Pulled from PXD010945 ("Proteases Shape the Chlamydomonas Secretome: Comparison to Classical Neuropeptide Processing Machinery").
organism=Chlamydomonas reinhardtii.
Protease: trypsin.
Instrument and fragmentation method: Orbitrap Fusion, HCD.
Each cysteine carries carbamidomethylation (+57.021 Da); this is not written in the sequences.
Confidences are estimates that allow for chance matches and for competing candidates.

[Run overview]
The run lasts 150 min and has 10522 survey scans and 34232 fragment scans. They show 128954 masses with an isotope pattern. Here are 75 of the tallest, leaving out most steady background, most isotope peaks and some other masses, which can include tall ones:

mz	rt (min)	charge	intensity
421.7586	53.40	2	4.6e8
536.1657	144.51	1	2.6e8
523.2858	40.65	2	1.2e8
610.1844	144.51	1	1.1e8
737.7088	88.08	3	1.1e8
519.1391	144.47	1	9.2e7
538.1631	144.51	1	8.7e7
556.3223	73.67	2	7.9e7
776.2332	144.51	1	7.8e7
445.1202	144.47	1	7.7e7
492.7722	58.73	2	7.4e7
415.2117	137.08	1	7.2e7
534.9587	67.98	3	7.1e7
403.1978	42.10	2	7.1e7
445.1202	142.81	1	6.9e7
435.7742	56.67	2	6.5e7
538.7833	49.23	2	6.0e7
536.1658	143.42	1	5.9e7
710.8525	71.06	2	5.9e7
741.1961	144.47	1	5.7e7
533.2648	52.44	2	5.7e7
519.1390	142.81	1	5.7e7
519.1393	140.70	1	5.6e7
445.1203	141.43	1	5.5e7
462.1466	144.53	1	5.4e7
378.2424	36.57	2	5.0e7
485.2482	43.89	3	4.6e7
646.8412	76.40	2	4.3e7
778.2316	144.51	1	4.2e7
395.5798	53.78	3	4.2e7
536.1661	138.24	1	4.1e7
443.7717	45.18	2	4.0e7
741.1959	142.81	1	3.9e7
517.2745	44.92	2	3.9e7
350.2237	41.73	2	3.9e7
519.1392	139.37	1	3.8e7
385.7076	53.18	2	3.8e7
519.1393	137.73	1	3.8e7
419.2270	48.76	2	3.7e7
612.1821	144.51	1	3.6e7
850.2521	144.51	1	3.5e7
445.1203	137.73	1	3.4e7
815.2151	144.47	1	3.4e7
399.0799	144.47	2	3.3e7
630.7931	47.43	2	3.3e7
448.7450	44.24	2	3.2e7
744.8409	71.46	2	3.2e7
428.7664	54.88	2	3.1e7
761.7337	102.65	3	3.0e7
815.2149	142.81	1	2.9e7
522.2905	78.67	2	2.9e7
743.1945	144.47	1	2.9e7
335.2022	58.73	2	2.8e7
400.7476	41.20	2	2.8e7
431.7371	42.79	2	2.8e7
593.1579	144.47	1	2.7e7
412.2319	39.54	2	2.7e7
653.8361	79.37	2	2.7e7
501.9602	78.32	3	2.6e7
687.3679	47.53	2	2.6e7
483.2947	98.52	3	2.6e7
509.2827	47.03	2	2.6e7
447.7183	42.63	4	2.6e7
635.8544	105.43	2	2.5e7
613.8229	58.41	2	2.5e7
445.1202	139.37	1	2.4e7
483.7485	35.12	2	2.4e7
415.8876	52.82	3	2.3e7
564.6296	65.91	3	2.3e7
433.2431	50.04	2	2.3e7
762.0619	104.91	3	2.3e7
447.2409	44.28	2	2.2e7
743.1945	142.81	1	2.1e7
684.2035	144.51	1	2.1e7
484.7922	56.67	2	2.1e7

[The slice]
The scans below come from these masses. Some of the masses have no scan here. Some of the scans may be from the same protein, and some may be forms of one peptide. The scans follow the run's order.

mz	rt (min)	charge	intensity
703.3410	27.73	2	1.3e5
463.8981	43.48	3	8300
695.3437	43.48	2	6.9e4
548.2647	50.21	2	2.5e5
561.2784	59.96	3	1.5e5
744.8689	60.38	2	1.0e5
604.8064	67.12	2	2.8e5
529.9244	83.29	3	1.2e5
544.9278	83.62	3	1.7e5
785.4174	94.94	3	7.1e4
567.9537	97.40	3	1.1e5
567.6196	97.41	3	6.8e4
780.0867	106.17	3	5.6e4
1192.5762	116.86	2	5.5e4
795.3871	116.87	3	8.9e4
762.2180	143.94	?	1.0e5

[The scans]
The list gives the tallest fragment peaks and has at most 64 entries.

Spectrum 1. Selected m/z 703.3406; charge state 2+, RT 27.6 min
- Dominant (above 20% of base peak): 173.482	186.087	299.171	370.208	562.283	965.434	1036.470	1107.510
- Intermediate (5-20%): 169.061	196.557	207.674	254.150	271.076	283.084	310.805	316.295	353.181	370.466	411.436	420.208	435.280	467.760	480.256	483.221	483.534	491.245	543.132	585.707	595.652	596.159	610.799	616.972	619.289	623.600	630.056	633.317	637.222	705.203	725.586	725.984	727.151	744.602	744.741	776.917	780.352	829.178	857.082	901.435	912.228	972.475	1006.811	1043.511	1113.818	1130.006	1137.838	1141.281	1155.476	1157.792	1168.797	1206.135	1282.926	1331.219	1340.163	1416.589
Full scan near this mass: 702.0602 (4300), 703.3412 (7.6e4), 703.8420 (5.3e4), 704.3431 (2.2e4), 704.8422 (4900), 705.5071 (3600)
Hits:
#1 ANLAAGQM(+15.99)AAAGSEK, probability 99%
Fragment ions:
169.06  b2-NH3
186.09  b2
299.17  b3
353.18  b4-NH3
370.21  b4
420.21  y4
480.26  b6-H2O
483.22  y10^2
491.25  y5
562.28  y6
610.80  y13^2
633.32  y7
780.35  y8
901.44  y10-CH4SO
965.43  y10
972.48  y11-CH4SO
1036.47  y11
1043.51  y12-CH4SO
1107.51  y12

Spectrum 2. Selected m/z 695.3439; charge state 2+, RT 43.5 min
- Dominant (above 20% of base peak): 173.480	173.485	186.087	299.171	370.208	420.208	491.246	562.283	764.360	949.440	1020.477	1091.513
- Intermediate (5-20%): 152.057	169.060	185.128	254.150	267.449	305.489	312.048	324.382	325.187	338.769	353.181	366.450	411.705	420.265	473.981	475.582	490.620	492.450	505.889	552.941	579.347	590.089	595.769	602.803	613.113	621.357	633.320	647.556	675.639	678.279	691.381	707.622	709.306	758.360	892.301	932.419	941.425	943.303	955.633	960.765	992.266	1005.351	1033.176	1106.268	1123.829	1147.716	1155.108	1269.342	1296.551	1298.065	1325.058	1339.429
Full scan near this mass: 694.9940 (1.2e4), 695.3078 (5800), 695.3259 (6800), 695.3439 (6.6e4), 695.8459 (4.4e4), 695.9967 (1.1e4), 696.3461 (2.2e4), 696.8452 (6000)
Relative to scan 1, the neutral mass is about 15.99 Da lighter. Shared peaks include that scan's b2, b3, b4, y4, y5, y6 and y7. Moved by the same mass, divided by the ion's charge: that scan's y8 to 764.36, y10 to 949.44, y11 to 1020.48, y12 to 1091.51, y13^2 to 602.80.
Hits:
#1 ANLAAGQMAAAGSEK, probability 99%
Fragment ions:
169.06  b2-NH3
185.13  int LA
186.09  b2
299.17  b3
353.18  b4-NH3
370.21  b4
420.21  y4
491.25  y5
562.28  y6
602.80  y13^2
633.32  y7
764.36  y8
932.42  y10-NH3
949.44  y10
1020.48  y11
1091.51  y12

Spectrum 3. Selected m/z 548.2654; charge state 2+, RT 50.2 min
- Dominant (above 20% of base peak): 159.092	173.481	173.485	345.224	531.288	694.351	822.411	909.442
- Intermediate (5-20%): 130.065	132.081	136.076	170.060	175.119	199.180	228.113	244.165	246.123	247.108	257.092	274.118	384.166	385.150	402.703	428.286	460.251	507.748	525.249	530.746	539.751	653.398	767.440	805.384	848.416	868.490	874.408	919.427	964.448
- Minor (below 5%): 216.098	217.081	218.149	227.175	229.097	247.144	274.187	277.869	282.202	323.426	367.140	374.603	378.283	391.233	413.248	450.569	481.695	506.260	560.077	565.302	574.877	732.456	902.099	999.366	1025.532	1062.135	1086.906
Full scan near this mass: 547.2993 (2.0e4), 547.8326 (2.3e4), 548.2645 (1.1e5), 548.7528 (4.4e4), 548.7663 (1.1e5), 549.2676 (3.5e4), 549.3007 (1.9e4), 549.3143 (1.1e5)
Hits:
#1 WSQYADAVR, probability 99%
Fragment ions:
136.08  imm. Y
159.09  imm. W
175.12  y1
216.10  int SQ
246.12  a2
274.12  b2
274.19  y2
345.22  y3
384.17  b3-H2O
385.15  b3-NH3
402.70  y7-H2O^2
460.25  y4
531.29  y5
539.75  prec-NH3^2
694.35  y6
805.38  y7-NH3
822.41  y7
909.44  y8

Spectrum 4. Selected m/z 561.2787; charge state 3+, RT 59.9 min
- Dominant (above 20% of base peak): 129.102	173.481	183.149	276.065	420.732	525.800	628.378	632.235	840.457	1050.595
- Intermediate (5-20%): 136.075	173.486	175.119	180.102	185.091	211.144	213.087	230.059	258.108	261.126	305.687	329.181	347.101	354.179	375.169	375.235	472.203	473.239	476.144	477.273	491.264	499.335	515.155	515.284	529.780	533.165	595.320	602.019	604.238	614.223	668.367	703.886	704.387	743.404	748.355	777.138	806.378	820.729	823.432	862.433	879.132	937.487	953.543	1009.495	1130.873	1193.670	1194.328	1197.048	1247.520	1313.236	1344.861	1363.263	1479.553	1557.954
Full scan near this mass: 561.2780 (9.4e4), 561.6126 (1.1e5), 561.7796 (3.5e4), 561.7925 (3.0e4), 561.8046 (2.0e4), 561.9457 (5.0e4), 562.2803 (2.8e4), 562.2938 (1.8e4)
Hits:
#1 CDAEGVPLPDEPVKR, probability 99%
Fragment ions:
175.12  y1
183.15  int PL-CO
185.09  int PD-CO
211.14  int PL
213.09  int PD
258.11  int AEG
276.07  b2
305.69  y5-H2O^2
347.10  b3
420.73  y7^2
476.14  b4
477.27  y8^2
499.34  y4
515.16  b5-H2O
525.80  y9^2
533.17  b5
604.24  a6
614.22  b6-H2O
628.38  y5
632.24  b6
668.37  y12^2
703.89  y13^2
743.40  y6
823.43  y7-NH3
840.46  y7
953.54  y8
1050.60  y9

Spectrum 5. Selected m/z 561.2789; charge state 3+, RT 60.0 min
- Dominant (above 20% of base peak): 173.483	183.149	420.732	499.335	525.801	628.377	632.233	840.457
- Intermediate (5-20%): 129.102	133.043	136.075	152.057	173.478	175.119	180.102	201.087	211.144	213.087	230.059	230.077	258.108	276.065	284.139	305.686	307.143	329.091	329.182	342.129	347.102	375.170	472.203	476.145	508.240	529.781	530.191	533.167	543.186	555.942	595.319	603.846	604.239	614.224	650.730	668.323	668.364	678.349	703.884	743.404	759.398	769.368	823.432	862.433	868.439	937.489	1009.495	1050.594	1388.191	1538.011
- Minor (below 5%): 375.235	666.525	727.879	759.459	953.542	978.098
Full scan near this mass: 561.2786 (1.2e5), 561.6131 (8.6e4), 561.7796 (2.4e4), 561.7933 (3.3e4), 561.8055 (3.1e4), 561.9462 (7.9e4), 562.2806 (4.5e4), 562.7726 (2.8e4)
Same precursor as scan 4 and at about the same time. Shared peaks include that scan's y6, y7, y7^2, y8, y9, y9^2, y12^2 and y13^2.
Hits:
#1 CDAEGVPLPDEPVKR, probability 99%
Fragment ions:
133.04  a1
175.12  y1
183.15  int PL-CO
201.09  int AE
211.14  int PL
213.09  int PD
258.11  int AEG
276.07  b2
305.69  y5-H2O^2
329.09  b3-H2O
342.13  int PDE
347.10  b3
420.73  y7^2
476.15  b4
499.34  y4
525.80  y9^2
533.17  b5
603.85  y11^2
604.24  a6
614.22  b6-H2O
628.38  y5
632.23  b6
668.36  y12^2
703.88  y13^2
743.40  y6
823.43  y7-NH3
840.46  y7
953.54  y8
1050.59  y9

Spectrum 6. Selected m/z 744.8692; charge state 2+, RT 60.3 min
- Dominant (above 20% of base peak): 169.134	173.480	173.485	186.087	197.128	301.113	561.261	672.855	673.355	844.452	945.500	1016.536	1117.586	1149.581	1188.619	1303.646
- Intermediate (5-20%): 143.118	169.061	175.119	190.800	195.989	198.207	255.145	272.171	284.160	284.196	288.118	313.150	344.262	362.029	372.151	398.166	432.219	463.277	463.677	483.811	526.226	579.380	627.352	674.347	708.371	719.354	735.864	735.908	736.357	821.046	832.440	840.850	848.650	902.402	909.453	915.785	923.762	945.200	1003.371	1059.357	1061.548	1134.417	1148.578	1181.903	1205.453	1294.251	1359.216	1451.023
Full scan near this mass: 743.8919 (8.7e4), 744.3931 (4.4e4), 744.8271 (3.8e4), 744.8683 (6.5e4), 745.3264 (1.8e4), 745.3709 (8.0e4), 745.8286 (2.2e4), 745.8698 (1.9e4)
Hits:
#1 GQDATATGLLEQER, probability 99%
Fragment ions:
169.06  b2-NH3
175.12  y1
186.09  b2
284.20  int GLL
288.12  int DAT
301.11  b3
372.15  b4
432.22  y3
526.23  b6-H2O
561.26  y4
674.35  y5
735.86  prec-H2O^2
736.36  prec-NH3^2
844.45  y7
945.50  y8
1016.54  y9
1117.59  y10
1188.62  y11
1303.65  y12

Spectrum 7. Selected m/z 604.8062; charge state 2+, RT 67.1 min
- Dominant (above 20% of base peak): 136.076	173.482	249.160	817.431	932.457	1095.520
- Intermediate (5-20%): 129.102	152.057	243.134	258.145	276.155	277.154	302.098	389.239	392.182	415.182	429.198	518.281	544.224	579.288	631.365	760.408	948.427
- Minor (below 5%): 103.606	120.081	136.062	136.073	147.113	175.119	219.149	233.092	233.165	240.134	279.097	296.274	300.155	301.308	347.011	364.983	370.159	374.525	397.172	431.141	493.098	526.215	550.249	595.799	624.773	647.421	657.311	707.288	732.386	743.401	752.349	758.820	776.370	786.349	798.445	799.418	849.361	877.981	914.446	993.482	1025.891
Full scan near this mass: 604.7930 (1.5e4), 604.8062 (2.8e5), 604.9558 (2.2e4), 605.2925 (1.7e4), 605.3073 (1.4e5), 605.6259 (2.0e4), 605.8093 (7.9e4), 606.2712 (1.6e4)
Hits:
#1 LYDGELEIEK, probability 99%
Fragment ions:
129.10  y1-H2O
136.08  imm. Y
147.11  y1
243.13  int EL
249.16  a2
258.15  y2-H2O
276.16  y2
277.15  b2
279.10  int YD
300.16  int GEL
302.10  int DGE
389.24  y3
392.18  b3
415.18  int DGEL
429.20  int GELE
518.28  y4
595.80  prec-H2O^2
631.37  y5
760.41  y6
799.42  y7-H2O
817.43  y7
914.45  y8-H2O
932.46  y8
1095.52  y9

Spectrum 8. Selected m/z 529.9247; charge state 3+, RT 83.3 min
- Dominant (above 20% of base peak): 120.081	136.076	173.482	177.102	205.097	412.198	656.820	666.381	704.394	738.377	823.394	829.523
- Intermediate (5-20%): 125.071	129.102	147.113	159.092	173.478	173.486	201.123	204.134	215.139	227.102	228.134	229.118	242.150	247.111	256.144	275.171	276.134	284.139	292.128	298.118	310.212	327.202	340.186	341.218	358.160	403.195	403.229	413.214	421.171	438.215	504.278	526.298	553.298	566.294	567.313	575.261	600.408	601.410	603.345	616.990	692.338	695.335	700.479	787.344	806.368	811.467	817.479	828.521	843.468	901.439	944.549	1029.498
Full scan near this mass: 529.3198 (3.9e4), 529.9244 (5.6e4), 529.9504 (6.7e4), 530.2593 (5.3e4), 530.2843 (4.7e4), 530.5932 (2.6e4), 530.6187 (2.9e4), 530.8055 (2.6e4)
Hits:
#1 GFAPWQYPDIHEK, probability 99%
Fragment ions:
120.08  imm. F
129.10  y1-H2O
136.08  imm. Y
147.11  y1
159.09  imm. W
177.10  a2
205.10  b2
276.13  b3
412.20  int PWQ
413.21  y3
438.22  y10^3
526.30  y4
575.26  int PWQY
692.34  y11^2
738.38  y6
787.34  int PWQYPD
901.44  y7
1029.50  y8
Likely also present: VQVPELVQEYQAGK/3 at m/z 529.95, with y2 204.13, b2 228.13, y3 275.17, b3 327.20, y4 403.23, b5 553.30, y5 566.29, b6 666.38, y6 695.34, y7 823.39

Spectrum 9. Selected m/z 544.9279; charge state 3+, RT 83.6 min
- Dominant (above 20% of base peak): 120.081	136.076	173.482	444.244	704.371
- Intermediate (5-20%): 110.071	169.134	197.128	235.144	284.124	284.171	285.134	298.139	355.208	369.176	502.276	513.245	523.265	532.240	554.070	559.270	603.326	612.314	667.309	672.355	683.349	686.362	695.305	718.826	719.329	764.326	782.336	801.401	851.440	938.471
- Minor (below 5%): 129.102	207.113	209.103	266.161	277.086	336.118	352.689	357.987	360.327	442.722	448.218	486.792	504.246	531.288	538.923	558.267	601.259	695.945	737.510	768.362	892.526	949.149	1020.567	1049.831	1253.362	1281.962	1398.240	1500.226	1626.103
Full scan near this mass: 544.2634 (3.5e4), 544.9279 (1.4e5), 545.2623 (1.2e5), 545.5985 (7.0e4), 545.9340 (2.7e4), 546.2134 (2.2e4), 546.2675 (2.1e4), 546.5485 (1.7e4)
Hits:
#1 PVGDYYSFTTFAHK, probability 99%
Fragment ions:
110.07  imm. H
120.08  imm. F
129.10  y1-H2O
136.08  imm. Y
169.13  a2
197.13  b2
209.10  int AH
266.16  y2-H2O
284.17  y2
336.12  int GDY
352.69  y6^2
355.21  y3
369.18  b4
502.28  y4
504.25  a5
532.24  b5
538.92  prec-H2O^3
603.33  y5
667.31  a6
686.36  y6-H2O
695.31  b6
704.37  y6
718.83  y12^2
719.33  y12^2 iso1
764.33  b7-H2O
768.36  y13^2
782.34  b7
851.44  y7
938.47  y8

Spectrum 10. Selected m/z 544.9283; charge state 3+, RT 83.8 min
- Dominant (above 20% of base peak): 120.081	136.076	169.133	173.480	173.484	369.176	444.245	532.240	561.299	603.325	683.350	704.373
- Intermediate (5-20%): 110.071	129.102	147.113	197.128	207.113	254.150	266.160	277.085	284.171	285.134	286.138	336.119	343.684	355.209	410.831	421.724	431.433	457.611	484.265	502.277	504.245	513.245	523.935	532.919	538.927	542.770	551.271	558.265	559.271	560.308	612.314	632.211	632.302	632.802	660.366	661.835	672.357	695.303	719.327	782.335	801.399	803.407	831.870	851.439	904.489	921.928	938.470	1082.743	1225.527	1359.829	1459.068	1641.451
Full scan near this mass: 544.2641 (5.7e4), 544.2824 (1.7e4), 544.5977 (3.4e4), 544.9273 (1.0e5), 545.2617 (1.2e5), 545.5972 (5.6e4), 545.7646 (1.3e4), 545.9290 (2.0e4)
The same precursor as scan 9 and at about the same time. Recurring here: scan 9's b7, y2, y3, y4, y5, y6, y7 and y8.
Hits:
#1 PVGDYYSFTTFAHK, probability 99%
Fragment ions:
110.07  imm. H
120.08  imm. F
129.10  y1-H2O
136.08  imm. Y
147.11  y1
169.13  a2
197.13  b2
254.15  b3
266.16  y2-H2O
284.17  y2
336.12  int GDY
343.68  y6-H2O^2
355.21  y3
369.18  b4
484.27  y4-H2O
502.28  y4
504.25  a5
532.24  b5
538.93  prec-H2O^3
551.27  y9^2
603.33  y5
632.80  y10^2
695.30  b6
704.37  y6
782.34  b7
851.44  y7
938.47  y8

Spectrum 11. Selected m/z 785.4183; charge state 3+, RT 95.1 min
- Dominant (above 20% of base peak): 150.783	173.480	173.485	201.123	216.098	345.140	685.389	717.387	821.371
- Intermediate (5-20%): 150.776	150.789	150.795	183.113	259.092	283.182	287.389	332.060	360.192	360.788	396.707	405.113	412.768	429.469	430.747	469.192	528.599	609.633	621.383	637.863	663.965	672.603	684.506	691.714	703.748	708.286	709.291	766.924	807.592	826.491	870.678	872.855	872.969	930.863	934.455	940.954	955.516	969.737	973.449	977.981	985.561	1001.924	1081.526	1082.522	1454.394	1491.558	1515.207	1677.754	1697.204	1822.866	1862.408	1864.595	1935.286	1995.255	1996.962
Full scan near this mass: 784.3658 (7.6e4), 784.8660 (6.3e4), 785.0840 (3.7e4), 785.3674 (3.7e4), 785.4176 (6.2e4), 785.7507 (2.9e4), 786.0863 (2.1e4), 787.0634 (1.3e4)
Hits:
#1 TNEVYTLVPPNAM(+15.99)VHNIVIGR picked at isotope +1, probability 55%
Fragment ions:
216.10  b2
345.14  b3
685.39  y13-CH4SO^2
717.39  y13^2
766.92  y14^2
955.52  y17^2

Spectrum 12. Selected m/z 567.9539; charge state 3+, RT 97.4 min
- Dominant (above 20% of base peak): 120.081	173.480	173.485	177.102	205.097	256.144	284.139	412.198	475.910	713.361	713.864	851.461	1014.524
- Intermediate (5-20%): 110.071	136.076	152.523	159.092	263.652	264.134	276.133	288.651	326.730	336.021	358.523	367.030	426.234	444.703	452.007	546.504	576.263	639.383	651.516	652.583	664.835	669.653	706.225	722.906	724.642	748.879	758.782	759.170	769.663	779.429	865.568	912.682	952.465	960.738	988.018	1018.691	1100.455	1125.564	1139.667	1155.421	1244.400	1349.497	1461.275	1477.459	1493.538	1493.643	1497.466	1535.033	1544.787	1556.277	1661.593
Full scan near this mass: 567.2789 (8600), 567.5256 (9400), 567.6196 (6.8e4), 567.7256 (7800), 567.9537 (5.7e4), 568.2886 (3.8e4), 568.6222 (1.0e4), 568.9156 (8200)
Hits:
#1 GFAPWQYPDIHEKL picked at isotope +1, probability 99%
Fragment ions:
110.07  imm. H
120.08  imm. F
136.08  imm. Y
159.09  imm. W
177.10  a2
205.10  b2
263.65  y4^2
276.13  b3
412.20  int PWQ
426.23  y7^2
475.91  y11^3
639.38  y5
664.84  y10^2
713.36  y11^2
713.86  y11^2 iso1
748.88  y12^2
851.46  y7
1014.52  y8
1125.56  y9-NH3

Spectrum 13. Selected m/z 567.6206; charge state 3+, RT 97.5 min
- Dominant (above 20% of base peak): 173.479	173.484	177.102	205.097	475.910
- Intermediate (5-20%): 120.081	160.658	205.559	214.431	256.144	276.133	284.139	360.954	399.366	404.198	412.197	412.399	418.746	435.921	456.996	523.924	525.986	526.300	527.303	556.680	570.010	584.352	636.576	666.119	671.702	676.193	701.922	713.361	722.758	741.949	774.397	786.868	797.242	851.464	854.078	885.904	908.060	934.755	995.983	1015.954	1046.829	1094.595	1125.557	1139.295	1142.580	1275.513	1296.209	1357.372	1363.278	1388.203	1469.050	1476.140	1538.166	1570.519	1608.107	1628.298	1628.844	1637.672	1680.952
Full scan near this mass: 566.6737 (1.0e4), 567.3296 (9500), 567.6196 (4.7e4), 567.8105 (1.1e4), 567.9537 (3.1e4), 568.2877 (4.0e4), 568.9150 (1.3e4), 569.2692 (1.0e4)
Relative to scan 8, this peptide measures about 113.09 Da heavier. Recurring here: that scan's b2 and b3. Shifted by that mass, divided by the ion's charge: scan 8's y3 to 526.30 (y4 here), y6 to 851.46 (y7 here), y8 to 1142.58 (y9 here), y10^3 to 475.91 (y11^3 here).
Hits:
#1 GFAPWQYPDIHEKL, probability 90%
Fragment ions:
120.08  imm. F
177.10  a2
205.10  b2
276.13  b3
475.91  y11^3
526.30  y4
713.36  y11^2
851.46  y7
1125.56  y9-NH3
1142.58  y9

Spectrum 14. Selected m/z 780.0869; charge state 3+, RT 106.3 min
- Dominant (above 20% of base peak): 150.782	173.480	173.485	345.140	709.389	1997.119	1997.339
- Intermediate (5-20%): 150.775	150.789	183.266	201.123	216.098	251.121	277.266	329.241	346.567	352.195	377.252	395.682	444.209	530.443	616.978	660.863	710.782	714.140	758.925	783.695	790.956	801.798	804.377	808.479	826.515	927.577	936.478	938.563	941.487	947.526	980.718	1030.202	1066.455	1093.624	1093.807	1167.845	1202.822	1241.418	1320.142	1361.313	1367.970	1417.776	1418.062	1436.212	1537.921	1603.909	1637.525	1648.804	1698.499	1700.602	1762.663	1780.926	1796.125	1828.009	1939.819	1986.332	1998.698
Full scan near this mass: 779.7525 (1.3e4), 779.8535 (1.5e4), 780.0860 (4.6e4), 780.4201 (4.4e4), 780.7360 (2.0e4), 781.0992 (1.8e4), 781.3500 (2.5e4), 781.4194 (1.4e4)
Hits:
#1 TNEVYTLVPPNAMVHNIVIGR picked at isotope +1, probability 90%
Fragment ions:
216.10  b2
345.14  b3
444.21  b4
660.86  y12^2
709.39  y13^2
758.93  y14^2
804.38  b7-NH3
808.48  y7
947.53  y17^2
1417.78  y13
1648.80  b15-H2O

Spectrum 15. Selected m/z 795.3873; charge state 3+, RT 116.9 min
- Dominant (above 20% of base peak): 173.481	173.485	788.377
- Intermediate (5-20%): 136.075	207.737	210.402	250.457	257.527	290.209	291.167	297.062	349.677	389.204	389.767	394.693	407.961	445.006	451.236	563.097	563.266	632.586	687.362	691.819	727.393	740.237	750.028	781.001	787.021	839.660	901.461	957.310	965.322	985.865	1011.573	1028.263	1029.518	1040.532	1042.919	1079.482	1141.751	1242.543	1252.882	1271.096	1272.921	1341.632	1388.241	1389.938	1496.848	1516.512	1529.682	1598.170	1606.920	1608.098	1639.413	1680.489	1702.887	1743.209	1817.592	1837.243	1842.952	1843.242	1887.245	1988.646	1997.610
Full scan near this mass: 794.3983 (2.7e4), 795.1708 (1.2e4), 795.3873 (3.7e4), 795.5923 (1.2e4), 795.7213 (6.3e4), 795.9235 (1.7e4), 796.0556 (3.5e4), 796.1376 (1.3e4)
Hits:
#1 VPFWEFTGDYLQLPQSEEAK, probability 90%
Fragment ions:
136.08  imm. Y
394.69  y7^2
451.24  y8^2
563.27  y5
788.38  y7
901.46  y8
1029.52  y9
1079.48  b9
1242.54  b10

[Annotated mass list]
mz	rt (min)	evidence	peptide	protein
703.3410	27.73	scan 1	ANLAAGQM(+15.99)AAAGSEK	Uncharacterized protein (A8JBN8)
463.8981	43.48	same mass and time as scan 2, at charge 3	ANLAAGQMAAAGSEK	Uncharacterized protein (A8JBN8)
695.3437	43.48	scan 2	ANLAAGQMAAAGSEK	Uncharacterized protein (A8JBN8)
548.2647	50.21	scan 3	WSQYADAVR	Uncharacterized protein (A8JBN8)
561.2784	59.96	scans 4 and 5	CDAEGVPLPDEPVKR	Uncharacterized protein (A8JBN8)
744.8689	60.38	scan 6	GQDATATGLLEQER	Uncharacterized protein (A8JBN8)
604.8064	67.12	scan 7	LYDGELEIEK	Uncharacterized protein (A8JBN8)
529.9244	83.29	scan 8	GFAPWQYPDIHEK	Uncharacterized protein (A8JBN8)
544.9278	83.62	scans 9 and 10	PVGDYYSFTTFAHK	Uncharacterized protein (A8JBN8)
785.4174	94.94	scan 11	TNEVYTLVPPNAM(+15.99)VHNIVIGR picked at isotope +1 (uncertain)	Uncharacterized protein (A8JBN8), if the peptide is right
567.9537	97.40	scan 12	GFAPWQYPDIHEKL picked at isotope +1	Uncharacterized protein (A8JBN8)
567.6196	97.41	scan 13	GFAPWQYPDIHEKL	Uncharacterized protein (A8JBN8)
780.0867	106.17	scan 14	TNEVYTLVPPNAMVHNIVIGR picked at isotope +1	Uncharacterized protein (A8JBN8)
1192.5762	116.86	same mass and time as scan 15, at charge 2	VPFWEFTGDYLQLPQSEEAK	Uncharacterized protein (A8JBN8)
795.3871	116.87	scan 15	VPFWEFTGDYLQLPQSEEAK	Uncharacterized protein (A8JBN8)
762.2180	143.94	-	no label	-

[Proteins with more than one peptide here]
- Scans 1, 2, 3, 4, 5, 6, 7, 8, 9, 10, 12, 13, 14 and 15: 10 peptides of Uncharacterized protein (CHLRE_03g199759v5, A8JBN8). These scans cover residues 58-71, 223-243, 299-322, 330-343, 365-379, 413-442 and 450-463 of its 463 residues. Scan 11 may belong here too.